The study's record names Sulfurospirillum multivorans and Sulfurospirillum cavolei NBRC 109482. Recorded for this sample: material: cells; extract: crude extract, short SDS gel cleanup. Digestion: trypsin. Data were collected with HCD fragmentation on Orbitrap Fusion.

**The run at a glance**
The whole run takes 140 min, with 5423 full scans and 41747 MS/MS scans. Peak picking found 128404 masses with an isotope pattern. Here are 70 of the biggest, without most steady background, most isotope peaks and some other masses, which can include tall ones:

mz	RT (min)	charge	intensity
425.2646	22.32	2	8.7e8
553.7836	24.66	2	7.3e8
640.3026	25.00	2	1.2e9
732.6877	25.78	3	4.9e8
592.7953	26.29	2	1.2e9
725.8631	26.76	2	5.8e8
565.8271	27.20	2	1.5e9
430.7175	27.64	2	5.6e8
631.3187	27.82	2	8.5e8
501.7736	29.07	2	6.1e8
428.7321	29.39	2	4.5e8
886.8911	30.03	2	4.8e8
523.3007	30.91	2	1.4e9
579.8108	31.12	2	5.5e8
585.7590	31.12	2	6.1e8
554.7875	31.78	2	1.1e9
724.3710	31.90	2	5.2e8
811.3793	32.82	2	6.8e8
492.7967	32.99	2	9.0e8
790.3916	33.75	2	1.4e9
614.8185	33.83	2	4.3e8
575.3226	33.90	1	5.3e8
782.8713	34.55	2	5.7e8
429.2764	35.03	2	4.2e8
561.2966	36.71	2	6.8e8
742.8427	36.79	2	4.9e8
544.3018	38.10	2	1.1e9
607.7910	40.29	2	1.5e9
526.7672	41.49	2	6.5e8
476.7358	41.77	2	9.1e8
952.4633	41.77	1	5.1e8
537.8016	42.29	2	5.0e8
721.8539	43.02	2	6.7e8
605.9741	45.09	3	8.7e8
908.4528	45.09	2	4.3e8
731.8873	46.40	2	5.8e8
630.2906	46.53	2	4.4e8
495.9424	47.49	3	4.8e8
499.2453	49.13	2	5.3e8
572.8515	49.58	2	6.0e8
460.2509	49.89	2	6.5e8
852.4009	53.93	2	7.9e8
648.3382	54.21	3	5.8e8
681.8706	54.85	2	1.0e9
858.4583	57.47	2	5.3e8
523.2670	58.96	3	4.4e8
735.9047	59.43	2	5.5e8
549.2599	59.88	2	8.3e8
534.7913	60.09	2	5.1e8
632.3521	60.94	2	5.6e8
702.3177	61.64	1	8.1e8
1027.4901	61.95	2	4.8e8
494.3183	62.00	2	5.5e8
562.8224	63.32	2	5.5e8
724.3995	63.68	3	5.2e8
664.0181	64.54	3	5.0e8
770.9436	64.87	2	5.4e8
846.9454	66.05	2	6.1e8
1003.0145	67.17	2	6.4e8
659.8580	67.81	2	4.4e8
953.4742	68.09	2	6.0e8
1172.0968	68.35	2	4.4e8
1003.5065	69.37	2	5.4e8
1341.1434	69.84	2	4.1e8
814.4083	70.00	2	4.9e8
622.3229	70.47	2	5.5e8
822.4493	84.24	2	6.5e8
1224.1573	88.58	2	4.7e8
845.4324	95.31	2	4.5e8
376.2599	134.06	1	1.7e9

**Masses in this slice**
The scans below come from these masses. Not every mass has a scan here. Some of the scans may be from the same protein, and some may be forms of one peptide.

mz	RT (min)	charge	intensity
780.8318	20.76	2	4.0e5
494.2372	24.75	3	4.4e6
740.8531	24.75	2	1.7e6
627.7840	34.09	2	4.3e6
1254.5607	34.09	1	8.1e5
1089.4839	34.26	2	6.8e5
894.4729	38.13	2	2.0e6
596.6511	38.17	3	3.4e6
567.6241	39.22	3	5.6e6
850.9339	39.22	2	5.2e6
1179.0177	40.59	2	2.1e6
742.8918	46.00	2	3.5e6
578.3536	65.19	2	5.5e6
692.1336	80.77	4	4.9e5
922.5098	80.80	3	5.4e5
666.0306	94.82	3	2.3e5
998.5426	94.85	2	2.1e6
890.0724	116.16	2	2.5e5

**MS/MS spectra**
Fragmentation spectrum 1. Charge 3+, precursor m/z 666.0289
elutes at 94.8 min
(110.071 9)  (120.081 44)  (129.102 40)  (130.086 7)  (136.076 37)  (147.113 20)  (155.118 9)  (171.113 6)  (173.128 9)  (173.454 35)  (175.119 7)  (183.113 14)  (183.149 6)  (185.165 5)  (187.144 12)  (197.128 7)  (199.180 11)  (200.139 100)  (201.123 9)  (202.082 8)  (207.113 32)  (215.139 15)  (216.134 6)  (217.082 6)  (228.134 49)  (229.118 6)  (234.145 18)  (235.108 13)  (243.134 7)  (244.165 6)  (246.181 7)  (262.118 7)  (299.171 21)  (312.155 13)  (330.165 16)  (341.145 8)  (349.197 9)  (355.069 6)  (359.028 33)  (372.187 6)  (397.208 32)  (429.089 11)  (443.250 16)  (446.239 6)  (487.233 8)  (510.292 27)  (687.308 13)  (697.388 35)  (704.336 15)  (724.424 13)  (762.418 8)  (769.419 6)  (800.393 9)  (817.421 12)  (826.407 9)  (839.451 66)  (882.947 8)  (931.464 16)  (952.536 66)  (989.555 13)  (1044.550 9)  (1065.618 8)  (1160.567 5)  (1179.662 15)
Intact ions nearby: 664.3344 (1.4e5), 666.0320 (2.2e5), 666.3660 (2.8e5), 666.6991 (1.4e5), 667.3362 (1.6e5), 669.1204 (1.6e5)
Matches:
  NIAFNSGINIIDTILYSK: 0.99
Source protein: Methylaspartate mutase (SMUL_1979, A0AA86AMY2)
Peak labels: 120.081: F immonium, 129.102: y1-H2O, 130.086: y1-NH3, 136.076: Y immonium, 147.113: y1, 171.113: internal GI, 187.144: internal TI-CO, 197.128: internal TI-H2O, 200.139: a2, 201.123: internal ID-CO, 202.082: internal NS, 215.139: internal TI, 216.134: y2-H2O, 217.082: internal DT, 228.134: b2, 229.118: internal ID, 234.145: y2, 262.118: internal FN, 299.171: b3, 312.155: internal IDT-H2O, 330.165: internal IDT, 372.187: internal NSGI, 397.208: y3, 443.250: internal IIDT, 446.239: b4, 510.292: y4, 687.308: b7-NH3, 704.336: b7, 724.424: y6, 800.393: b8-NH3, 817.421: b8, 839.451: y7, 931.464: b9, 952.536: y8, 1044.550: b10, 1065.618: y9, 1179.662: y10

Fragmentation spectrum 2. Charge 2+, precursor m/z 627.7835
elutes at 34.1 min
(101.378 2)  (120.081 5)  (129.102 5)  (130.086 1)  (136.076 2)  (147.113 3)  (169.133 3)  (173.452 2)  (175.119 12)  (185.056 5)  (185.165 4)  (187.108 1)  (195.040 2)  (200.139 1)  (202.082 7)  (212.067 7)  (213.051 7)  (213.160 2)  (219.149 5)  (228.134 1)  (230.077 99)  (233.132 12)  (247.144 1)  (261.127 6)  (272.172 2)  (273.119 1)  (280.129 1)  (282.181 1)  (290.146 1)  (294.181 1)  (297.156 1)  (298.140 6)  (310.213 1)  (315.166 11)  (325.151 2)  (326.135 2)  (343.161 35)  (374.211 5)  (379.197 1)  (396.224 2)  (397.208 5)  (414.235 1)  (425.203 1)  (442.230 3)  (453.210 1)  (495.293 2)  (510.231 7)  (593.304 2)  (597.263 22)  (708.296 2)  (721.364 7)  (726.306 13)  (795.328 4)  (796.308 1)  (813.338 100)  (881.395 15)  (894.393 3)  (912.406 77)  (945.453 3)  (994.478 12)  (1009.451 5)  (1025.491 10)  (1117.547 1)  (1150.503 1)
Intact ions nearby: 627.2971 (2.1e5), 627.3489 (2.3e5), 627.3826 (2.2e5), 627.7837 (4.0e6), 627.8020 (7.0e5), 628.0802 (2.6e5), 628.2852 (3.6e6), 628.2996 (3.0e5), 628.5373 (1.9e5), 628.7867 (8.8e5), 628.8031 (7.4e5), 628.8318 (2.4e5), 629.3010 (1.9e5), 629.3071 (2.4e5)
Matches:
  DNIVSESGYDR: 0.99
Source protein: Methylaspartate mutase (SMUL_1979, A0AA86AMY2)
Peak labels: 136.076: Y immonium, 175.119: y1, 185.165: internal IV-CO, 187.108: internal VS, 200.139: internal NI-CO, 202.082: a2, 212.067: b2-H2O, 213.051: b2-NH3, 213.160: internal IV, 228.134: internal NI, 230.077: b2, 273.119: y2-NH3, 290.146: y2, 315.166: a3, 325.151: b3-H2O, 326.135: b3-NH3, 343.161: b3, 414.235: a4, 425.203: b4-NH3, 442.230: b4, 453.210: y3, 510.231: y4, 597.263: y5, 708.296: y6-H2O, 726.306: y6, 795.328: y7-H2O, 796.308: y7-NH3, 813.338: y7, 894.393: y8-H2O, 912.406: y8, 1025.491: y9
Apparently also in the isolation window: M(ox)IIC(cam)GASAYPR (2+), giving 261.127: b2, 272.172: y2, 374.211: b3, 593.304: y5, 721.364: y7, 881.395: y8, 994.478: y9

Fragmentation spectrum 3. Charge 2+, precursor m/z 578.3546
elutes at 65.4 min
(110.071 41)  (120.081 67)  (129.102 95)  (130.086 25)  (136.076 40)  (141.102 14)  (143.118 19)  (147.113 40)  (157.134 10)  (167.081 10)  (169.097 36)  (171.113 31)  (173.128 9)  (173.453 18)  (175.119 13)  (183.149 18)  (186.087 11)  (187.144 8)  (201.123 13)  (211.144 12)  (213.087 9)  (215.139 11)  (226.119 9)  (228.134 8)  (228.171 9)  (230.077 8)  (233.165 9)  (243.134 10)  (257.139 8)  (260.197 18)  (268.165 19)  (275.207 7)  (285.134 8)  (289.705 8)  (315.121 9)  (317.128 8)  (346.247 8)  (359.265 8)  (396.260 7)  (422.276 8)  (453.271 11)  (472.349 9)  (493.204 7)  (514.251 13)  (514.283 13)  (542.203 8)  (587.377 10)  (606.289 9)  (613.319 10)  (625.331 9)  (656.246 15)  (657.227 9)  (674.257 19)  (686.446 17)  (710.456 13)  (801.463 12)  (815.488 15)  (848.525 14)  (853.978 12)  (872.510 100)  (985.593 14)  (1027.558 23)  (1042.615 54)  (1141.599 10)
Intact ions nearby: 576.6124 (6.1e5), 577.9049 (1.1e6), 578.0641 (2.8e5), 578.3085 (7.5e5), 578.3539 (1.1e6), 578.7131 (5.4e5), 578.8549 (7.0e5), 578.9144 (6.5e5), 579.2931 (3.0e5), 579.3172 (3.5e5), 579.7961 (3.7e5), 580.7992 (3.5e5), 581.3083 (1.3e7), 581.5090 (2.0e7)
Matches:
  IGIGEVDLVLK: 0.99
Source protein: Periplasmic protein (SMUL_0217, A0AA86AJ60)
Peak labels: 129.102: y1-H2O, 130.086: y1-NH3, 143.118: a2, 147.113: y1, 171.113: b2, 228.134: internal GIG, 260.197: y2, 359.265: y3, 472.349: y4, 587.377: y5, 686.446: y6, 815.488: y7, 872.510: y8, 985.593: y9, 1042.615: y10

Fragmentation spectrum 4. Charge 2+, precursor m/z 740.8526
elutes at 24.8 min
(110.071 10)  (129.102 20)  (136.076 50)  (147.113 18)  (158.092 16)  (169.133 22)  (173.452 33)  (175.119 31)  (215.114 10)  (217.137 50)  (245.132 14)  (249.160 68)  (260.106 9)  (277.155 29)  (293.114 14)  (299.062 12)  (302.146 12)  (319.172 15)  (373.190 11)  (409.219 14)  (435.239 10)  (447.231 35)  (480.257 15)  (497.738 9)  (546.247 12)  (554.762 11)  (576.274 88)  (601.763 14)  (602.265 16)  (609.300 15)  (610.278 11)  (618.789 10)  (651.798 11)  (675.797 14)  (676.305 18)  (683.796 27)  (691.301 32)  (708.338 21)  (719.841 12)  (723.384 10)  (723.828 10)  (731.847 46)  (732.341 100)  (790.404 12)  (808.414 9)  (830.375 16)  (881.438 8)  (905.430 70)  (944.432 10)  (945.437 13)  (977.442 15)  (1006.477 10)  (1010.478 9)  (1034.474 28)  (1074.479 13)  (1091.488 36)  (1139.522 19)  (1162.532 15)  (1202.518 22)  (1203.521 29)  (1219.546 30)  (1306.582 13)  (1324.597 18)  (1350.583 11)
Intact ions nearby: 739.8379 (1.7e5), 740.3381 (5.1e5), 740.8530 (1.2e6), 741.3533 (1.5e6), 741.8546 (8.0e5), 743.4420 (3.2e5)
Matches:
  IMQNFRDEQSGR: 0.99
Source protein: Periplasmic protein (SMUL_0217, A0AA86AJ60)
Peak labels: 158.092: y1-NH3, 175.119: y1, 215.114: y2-NH3, 217.137: a2, 245.132: b2, 260.106: internal MQ, 302.146: y3-NH3, 319.172: y3, 373.190: b3, 447.231: y4, 497.738: y8^2+, 546.247: y9-NH3^2+, 554.762: y9^2+, 576.274: y5, 610.278: y10-NH3^2+, 618.789: y10^2+, 675.797: y11-NH3^2+, 676.305: y11-NH3^2+ iso1, 691.301: y6, 731.847: precursor-H2O^2+, 732.341: precursor-NH3^2+, 790.404: b6, 830.375: y7-NH3, 905.430: b7, 977.442: y8-NH3, 1006.477: a8, 1034.474: b8, 1091.488: y9-NH3, 1162.532: b9, 1219.546: y10-NH3, 1306.582: b11, 1350.583: y11-NH3

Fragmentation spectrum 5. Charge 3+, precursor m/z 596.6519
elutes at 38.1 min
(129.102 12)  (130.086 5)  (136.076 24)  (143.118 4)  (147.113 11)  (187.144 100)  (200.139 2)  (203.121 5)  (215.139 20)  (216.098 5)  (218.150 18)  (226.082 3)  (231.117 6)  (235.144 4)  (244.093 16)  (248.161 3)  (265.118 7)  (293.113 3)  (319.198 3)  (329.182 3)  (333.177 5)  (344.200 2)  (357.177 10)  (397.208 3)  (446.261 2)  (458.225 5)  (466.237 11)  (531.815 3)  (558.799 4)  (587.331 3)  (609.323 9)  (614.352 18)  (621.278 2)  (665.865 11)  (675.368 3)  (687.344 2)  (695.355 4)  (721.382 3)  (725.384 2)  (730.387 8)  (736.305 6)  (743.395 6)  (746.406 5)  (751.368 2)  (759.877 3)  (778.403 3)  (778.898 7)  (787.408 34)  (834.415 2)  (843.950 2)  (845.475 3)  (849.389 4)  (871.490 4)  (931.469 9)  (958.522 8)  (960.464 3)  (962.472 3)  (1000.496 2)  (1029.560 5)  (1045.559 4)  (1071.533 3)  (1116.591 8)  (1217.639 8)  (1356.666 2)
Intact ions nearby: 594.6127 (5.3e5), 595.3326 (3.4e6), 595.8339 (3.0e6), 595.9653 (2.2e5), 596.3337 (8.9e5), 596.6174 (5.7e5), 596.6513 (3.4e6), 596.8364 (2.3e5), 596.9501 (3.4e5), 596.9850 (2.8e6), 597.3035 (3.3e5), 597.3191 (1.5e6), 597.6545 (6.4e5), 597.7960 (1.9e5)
Matches:
  TLNELTSASKEPALDAK: 0.99
Source protein: Periplasmic protein (SMUL_0217, A0AA86AJ60)
Peak labels: 129.102: y1-H2O, 130.086: y1-NH3, 147.113: y1, 187.144: a2, 200.139: y2-H2O, 215.139: b2, 216.098: internal NE-CO, 218.150: y2, 226.082: internal NE-H2O, 244.093: internal NE, 329.182: b3, 333.177: y3, 357.177: internal LNE, 397.208: internal PALD, 446.261: y4, 458.225: b4, 558.799: y11^2+, 609.323: y12^2+, 614.352: y6, 665.865: y13^2+, 721.382: y14-H2O^2+, 725.384: y7-H2O, 730.387: y14^2+, 743.395: y7, 778.403: y15-H2O^2+, 778.898: y15-NH3^2+, 787.408: y15^2+, 843.950: y16^2+, 871.490: y8, 958.522: y9, 1029.560: y10, 1045.559: b10, 1116.591: y11, 1217.639: y12

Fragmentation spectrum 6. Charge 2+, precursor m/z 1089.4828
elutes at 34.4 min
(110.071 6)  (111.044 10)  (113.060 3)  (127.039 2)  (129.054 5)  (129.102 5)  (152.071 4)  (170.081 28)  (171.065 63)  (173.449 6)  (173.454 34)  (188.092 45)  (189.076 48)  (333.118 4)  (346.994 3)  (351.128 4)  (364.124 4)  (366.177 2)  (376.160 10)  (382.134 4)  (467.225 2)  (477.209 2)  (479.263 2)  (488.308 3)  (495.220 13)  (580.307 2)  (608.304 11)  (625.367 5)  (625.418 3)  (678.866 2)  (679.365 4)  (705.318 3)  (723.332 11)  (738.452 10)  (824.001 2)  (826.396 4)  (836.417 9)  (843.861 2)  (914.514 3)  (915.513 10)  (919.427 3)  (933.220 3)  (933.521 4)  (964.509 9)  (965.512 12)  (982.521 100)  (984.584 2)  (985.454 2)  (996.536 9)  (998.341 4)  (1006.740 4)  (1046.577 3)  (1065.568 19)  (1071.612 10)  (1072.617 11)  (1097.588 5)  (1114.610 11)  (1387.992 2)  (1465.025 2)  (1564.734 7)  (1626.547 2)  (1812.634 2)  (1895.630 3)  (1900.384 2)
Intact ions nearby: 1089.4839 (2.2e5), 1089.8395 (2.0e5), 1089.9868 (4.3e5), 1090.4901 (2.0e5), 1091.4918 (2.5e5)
Matches: no confident match

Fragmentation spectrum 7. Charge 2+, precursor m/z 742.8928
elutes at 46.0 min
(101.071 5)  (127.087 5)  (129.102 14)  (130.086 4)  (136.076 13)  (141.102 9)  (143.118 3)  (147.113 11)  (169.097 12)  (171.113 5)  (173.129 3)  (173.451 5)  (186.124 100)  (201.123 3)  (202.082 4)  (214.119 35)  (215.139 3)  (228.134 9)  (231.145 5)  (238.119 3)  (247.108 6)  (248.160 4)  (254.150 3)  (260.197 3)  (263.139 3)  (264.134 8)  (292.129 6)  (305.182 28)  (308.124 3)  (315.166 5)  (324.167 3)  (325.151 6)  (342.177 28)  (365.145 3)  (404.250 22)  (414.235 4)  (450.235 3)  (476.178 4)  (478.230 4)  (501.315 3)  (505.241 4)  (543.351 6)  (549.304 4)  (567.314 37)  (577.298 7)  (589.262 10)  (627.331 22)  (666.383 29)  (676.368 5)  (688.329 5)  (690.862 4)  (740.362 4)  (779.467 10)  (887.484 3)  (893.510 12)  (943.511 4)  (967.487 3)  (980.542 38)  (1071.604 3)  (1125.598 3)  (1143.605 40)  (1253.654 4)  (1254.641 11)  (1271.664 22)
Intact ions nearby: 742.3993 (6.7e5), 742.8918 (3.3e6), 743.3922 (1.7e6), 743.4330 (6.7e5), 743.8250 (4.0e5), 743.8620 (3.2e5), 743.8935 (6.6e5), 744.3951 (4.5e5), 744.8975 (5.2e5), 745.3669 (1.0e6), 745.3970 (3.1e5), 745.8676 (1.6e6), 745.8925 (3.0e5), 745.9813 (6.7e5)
Matches:
  NVQYSNIVYVGTK: 0.99
Source protein: Methylaspartate mutase (SMUL_1979, A0AA86AMY2)
Peak labels: 101.071: Q immonium, 129.102: y1-H2O, 130.086: y1-NH3, 136.076: Y immonium, 147.113: y1, 186.124: a2, 202.082: internal SN, 214.119: b2, 228.134: internal VQ, 248.160: y2, 263.139: internal VY, 264.134: internal QY-CO, 292.129: internal QY, 305.182: y3, 315.166: internal SNI, 324.167: b3-H2O, 325.151: b3-NH3, 342.177: b3, 365.145: internal YSN, 404.250: y4, 414.235: internal SNIV, 478.230: internal VQYS, 505.241: b4, 549.304: y5-H2O, 567.314: y5, 627.331: y11-H2O^2+, 666.383: y6, 779.467: y7, 893.510: y8, 980.542: y9, 1125.598: y10-H2O, 1143.605: y10, 1253.654: y11-H2O, 1254.641: y11-NH3, 1271.664: y11

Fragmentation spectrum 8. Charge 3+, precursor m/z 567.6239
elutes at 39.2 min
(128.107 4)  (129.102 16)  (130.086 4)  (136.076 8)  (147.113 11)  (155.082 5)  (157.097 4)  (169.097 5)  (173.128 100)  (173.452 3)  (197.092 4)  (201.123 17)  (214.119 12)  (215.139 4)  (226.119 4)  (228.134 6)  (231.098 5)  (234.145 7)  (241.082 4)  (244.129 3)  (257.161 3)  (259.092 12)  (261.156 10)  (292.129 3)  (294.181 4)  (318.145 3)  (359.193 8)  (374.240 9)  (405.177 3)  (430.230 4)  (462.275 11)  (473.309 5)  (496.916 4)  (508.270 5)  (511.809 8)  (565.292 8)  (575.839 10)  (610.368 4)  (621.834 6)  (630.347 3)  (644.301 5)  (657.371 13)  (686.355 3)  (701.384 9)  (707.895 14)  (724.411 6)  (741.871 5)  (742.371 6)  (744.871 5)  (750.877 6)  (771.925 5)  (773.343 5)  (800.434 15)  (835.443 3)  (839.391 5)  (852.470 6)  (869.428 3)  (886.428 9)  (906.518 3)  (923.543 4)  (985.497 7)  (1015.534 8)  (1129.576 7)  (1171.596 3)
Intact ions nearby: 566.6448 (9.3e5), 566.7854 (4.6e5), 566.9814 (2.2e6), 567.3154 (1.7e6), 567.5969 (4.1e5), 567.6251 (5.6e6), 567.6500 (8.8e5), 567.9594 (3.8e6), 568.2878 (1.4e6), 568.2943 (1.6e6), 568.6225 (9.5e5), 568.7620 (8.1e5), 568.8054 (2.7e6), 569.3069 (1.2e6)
Matches:
  SIEELNYQNHVLNK: 0.99
Source protein: Periplasmic protein (SMUL_0217, A0AA86AJ60)
Peak labels: 129.102: y1-H2O, 130.086: y1-NH3, 136.076: Y immonium, 147.113: y1, 173.128: a2, 201.123: b2, 228.134: internal LN, 231.098: internal EE-CO, 241.082: internal EE-H2O, 244.129: y2-NH3, 259.092: internal EE, 261.156: y2, 292.129: internal YQ, 374.240: y3, 473.309: y4, 508.270: y8^2+, 565.292: y9^2+, 610.368: y5, 621.834: y10^2+, 686.355: y11^2+, 724.411: y6, 741.871: y12-H2O^2+, 742.371: y12-H2O^2+ iso1, 750.877: y12^2+, 835.443: y7-NH3, 852.470: y7, 1015.534: y8, 1129.576: y9

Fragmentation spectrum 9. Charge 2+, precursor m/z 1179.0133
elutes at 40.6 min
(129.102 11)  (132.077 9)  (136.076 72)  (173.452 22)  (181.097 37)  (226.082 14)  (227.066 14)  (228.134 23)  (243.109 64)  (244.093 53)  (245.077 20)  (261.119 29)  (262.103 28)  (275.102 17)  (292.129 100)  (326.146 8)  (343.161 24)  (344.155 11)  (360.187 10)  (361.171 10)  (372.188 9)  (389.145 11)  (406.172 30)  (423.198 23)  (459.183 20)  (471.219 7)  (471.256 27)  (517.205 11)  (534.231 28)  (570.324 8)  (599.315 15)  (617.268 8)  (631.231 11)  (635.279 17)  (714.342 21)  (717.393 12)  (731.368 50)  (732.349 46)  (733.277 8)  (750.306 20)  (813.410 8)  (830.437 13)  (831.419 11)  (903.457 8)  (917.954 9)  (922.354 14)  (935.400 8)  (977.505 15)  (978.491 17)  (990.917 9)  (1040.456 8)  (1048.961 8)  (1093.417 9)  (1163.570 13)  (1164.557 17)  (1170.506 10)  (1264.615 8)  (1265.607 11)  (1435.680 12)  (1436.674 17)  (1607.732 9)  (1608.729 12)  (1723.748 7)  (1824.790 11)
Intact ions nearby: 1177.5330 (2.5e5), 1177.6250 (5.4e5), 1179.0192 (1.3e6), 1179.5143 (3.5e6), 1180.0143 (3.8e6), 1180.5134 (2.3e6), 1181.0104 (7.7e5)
Matches: unassigned

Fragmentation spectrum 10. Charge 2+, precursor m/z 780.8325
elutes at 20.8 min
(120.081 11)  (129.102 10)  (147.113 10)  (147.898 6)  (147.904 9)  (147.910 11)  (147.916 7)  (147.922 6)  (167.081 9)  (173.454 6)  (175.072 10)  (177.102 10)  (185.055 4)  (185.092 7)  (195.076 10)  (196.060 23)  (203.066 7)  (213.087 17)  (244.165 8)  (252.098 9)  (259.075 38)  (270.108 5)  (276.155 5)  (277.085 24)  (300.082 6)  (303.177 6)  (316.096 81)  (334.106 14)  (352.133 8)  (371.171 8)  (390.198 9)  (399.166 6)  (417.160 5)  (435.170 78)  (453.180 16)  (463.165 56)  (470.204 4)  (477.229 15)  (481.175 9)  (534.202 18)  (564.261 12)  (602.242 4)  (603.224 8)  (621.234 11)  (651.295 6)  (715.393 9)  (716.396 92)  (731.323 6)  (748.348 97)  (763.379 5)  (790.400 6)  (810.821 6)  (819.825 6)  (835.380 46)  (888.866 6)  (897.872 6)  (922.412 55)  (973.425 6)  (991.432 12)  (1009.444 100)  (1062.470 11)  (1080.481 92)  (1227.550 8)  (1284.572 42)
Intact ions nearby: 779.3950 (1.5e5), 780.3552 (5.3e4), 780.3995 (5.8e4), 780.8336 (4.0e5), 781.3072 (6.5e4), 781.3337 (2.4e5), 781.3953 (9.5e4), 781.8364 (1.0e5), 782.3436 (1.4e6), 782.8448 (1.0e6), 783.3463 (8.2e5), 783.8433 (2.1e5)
Matches:
  EM(ox)GFASSSPSSSNEK: 0.90
Source protein: Periplasmic protein (SMUL_0217, A0AA86AJ60)
Peak labels: 120.081: F immonium, 129.102: y1-H2O, 147.113: y1, 167.081: internal SP-H2O, 175.072: internal SS, 185.092: internal SP, 213.087: b2-CH4SO, 259.075: b2-H2O, 270.108: b3-CH4SO, 276.155: y2, 277.085: b2, 316.096: b3-H2O, 334.106: b3, 352.133: internal M(ox)GF, 390.198: y3, 453.180: a4, 463.165: b4-H2O, 477.229: y4, 481.175: b4, 534.202: b5-H2O, 564.261: y5, 602.242: internal PSSSNE, 621.234: b6-H2O, 651.295: y6, 731.323: y7-NH3, 748.348: y7, 835.380: y8, 922.412: y9, 991.432: y10-H2O, 1009.444: y10, 1062.470: y11-H2O, 1080.481: y11, 1227.550: y12, 1284.572: y13

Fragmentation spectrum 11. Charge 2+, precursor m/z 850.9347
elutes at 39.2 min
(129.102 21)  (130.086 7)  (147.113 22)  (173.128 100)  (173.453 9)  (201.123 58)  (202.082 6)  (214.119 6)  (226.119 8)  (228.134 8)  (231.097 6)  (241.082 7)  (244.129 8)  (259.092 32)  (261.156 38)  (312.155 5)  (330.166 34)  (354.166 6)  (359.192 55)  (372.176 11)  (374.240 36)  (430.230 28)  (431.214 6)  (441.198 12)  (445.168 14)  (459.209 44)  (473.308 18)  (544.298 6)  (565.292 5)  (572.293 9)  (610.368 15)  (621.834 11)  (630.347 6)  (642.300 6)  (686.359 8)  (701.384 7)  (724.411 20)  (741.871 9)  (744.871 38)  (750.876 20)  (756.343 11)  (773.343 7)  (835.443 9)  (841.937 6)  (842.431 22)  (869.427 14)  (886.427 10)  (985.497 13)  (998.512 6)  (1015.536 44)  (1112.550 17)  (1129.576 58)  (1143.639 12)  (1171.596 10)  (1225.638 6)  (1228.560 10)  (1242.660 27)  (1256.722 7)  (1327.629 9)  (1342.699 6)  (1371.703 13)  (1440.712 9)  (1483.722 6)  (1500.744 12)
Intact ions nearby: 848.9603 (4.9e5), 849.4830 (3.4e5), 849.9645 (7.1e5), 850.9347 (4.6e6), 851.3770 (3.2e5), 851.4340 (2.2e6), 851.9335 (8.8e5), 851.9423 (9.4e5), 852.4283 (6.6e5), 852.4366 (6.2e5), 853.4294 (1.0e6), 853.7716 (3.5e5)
The same neutral mass as scan 8, at another charge and at about the same time. Recurring here: that scan's y5, y6, y8, y9, y9^2+, y10^2+, y11^2+ and y12^2+.
Matches:
  SIEELNYQNHVLNK: 0.99
Source protein: Periplasmic protein (SMUL_0217, A0AA86AJ60)
Peak labels: 129.102: y1-H2O, 130.086: y1-NH3, 147.113: y1, 173.128: a2, 201.123: b2, 228.134: internal LN, 231.097: internal EE-CO, 241.082: internal EE-H2O, 244.129: y2-NH3, 259.092: internal EE, 261.156: y2, 312.155: b3-H2O, 330.166: b3, 354.166: internal IEE-H2O, 372.176: internal IEE, 374.240: y3, 431.214: a4, 441.198: b4-H2O, 459.209: b4, 473.308: y4, 544.298: a5, 565.292: y9^2+, 572.293: b5, 610.368: y5, 621.834: y10^2+, 686.359: y11^2+, 724.411: y6, 741.871: y12-H2O^2+, 750.876: y12^2+, 835.443: y7-NH3, 841.937: precursor-H2O^2+, 998.512: y8-NH3, 1015.536: y8, 1112.550: y9-NH3, 1129.576: y9, 1225.638: y10-NH3, 1228.560: b10, 1242.660: y10, 1327.629: b11, 1371.703: y11, 1440.712: b12, 1483.722: y12-NH3, 1500.744: y12
Apparently also in the isolation window: VNPGYSVVLEGHTDSK (2+), giving 214.119: b2, 773.343: y7, 886.427: y8, 985.497: y9, 1171.596: y11

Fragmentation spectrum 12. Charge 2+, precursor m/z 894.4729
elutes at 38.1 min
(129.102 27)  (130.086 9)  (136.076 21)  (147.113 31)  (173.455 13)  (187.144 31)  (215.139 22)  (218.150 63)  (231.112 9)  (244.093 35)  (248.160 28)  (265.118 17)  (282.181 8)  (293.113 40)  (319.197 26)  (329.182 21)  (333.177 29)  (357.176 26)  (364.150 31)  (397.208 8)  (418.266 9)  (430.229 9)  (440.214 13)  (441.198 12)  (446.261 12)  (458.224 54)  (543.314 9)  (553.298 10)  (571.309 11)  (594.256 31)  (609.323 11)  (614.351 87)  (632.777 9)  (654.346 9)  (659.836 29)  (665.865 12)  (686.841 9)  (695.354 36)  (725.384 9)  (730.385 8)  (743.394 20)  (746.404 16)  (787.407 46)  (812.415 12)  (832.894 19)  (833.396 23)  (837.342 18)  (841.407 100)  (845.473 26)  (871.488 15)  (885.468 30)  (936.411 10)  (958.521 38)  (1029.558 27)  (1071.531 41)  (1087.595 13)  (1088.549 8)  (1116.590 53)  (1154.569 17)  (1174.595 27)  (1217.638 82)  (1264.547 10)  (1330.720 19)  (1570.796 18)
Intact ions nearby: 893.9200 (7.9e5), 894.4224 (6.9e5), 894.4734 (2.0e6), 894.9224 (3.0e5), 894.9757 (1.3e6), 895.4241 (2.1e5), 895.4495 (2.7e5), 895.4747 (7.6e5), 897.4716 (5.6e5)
Same neutral mass as scan 5, in a different charge state and at about the same time. Shared peaks include scan 5's y9, y10, y11, y12, y12^2+, y13^2+, y14^2+ and y15^2+.
Matches:
  TLNELTSASKEPALDAK: 0.99
Source protein: Periplasmic protein (SMUL_0217, A0AA86AJ60)
Peak labels: 129.102: y1-H2O, 130.086: y1-NH3, 147.113: y1, 187.144: a2, 215.139: b2, 218.150: y2, 244.093: internal NE, 282.181: internal PAL, 329.182: b3, 333.177: y3, 357.176: internal LNE, 397.208: internal PALD, 430.229: a4, 440.214: b4-H2O, 441.198: b4-NH3, 446.261: y4, 458.224: b4, 543.314: a5, 553.298: b5-H2O, 571.309: b5, 609.323: y12^2+, 614.351: y6, 654.346: b6-H2O, 665.865: y13^2+, 725.384: y7-H2O, 730.385: y14^2+, 743.394: y7, 787.407: y15^2+, 812.415: b8-H2O, 871.488: y8, 885.468: precursor-H2O^2+, 958.521: y9, 1029.558: y10, 1116.590: y11, 1174.595: b11, 1217.638: y12, 1330.720: y13, 1570.796: b15

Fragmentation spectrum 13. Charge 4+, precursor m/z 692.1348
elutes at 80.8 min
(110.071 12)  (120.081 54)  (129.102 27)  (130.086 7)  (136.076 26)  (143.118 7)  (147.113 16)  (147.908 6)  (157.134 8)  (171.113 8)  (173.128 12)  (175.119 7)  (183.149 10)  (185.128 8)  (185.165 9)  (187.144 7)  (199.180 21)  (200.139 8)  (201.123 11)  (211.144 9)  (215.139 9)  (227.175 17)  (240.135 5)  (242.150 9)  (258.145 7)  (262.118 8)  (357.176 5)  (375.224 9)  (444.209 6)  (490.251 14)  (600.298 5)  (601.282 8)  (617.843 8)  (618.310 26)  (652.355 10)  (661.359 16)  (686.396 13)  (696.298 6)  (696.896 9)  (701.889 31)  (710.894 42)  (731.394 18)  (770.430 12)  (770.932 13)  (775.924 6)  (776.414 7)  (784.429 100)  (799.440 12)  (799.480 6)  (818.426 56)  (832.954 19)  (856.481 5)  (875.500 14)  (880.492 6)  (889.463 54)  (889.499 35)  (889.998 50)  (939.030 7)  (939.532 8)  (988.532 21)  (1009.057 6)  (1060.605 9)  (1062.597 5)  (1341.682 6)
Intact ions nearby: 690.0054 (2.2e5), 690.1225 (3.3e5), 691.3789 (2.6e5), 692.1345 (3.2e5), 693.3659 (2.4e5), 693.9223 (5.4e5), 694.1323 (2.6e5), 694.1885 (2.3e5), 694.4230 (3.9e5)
Matches:
  ILGSVKEEIHQSVFPLVASLQDVEK: 0.99
Source protein: Periplasmic protein (SMUL_0217, A0AA86AJ60)
Peak labels: 110.071: H immonium, 120.081: F immonium, 129.102: y1-H2O, 130.086: y1-NH3, 143.118: internal LG-CO, 147.113: y1, 171.113: internal LG, 173.128: internal SL-CO, 183.149: internal PL-CO, 199.180: a2, 201.123: internal SL, 211.144: internal PL, 227.175: b2, 242.150: internal LQ, 258.145: y2-H2O, 357.176: internal LQD, 375.224: y3, 444.209: internal SLQD, 490.251: y4, 600.298: y5-H2O, 601.282: y5-NH3, 617.843: b11^2+, 618.310: y5, 652.355: b12-H2O^2+, 661.359: b12^2+, 701.889: b13-H2O^2+, 710.894: b13^2+, 731.394: y6, 784.429: b14^2+, 818.426: y7, 832.954: b15^2+, 856.481: b8, 880.492: b16-H2O^2+, 889.463: y8, 889.499: b16^2+, 889.998: b16^2+ iso1, 939.030: b17^2+, 939.532: b17^2+ iso1, 988.532: y9, 1009.057: b19-H2O^2+

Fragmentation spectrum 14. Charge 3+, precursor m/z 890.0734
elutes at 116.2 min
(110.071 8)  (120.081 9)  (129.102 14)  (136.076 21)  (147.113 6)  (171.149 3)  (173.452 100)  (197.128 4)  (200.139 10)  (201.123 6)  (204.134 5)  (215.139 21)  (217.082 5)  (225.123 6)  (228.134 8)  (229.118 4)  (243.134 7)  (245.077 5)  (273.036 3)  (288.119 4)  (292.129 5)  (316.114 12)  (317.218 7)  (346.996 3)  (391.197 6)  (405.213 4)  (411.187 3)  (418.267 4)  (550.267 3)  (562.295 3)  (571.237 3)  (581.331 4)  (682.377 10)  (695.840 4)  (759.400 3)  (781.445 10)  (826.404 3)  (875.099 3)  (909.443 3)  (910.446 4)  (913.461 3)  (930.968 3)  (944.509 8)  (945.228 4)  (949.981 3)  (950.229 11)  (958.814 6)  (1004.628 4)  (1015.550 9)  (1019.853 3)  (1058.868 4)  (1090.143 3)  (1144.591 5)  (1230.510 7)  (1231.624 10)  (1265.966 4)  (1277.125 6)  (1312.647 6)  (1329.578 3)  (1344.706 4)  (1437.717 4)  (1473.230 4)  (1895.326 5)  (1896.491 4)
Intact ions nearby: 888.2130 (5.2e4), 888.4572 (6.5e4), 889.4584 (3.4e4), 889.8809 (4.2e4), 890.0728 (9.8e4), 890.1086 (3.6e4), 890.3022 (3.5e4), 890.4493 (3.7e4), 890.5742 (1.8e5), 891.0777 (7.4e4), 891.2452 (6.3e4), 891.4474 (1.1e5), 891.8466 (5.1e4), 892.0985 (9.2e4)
Matches: none found

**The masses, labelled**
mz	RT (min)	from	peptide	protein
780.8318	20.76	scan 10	EM(ox)GFASSSPSSSNEK	Periplasmic protein (A0AA86AJ60)
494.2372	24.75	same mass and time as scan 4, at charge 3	IMQNFRDEQSGR	Periplasmic protein (A0AA86AJ60)
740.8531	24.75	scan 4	IMQNFRDEQSGR	Periplasmic protein (A0AA86AJ60)
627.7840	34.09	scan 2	DNIVSESGYDR	Methylaspartate mutase (A0AA86AMY2)
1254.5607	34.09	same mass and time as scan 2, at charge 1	DNIVSESGYDR	Methylaspartate mutase (A0AA86AMY2)
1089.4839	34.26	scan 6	unknown	-
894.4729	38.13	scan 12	TLNELTSASKEPALDAK	Periplasmic protein (A0AA86AJ60)
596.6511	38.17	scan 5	TLNELTSASKEPALDAK	Periplasmic protein (A0AA86AJ60)
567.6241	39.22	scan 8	SIEELNYQNHVLNK	Periplasmic protein (A0AA86AJ60)
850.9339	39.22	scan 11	SIEELNYQNHVLNK	Periplasmic protein (A0AA86AJ60)
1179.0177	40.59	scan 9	unknown	-
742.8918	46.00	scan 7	NVQYSNIVYVGTK	Methylaspartate mutase (A0AA86AMY2)
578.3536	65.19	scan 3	IGIGEVDLVLK	Periplasmic protein (A0AA86AJ60)
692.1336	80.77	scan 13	ILGSVKEEIHQSVFPLVASLQDVEK	Periplasmic protein (A0AA86AJ60)
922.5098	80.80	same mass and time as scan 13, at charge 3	ILGSVKEEIHQSVFPLVASLQDVEK	Periplasmic protein (A0AA86AJ60)
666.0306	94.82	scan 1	NIAFNSGINIIDTILYSK	Methylaspartate mutase (A0AA86AMY2)
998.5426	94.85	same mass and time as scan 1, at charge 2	NIAFNSGINIIDTILYSK	Methylaspartate mutase (A0AA86AMY2)
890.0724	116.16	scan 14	unknown	-

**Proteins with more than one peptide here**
- Scans 1, 2 and 7: 3 peptides of Methylaspartate mutase (SMUL_1979, A0AA86AMY2). These scans cover residues 80-97, 134-146 and 251-261 of its 397 residues.
- Scans 3, 4, 5, 8, 10, 11, 12 and 13: 6 peptides of Periplasmic protein (SMUL_0217, A0AA86AJ60). These scans cover residues 39-69, 75-111, 121-135 and 156-166 of its 171 residues.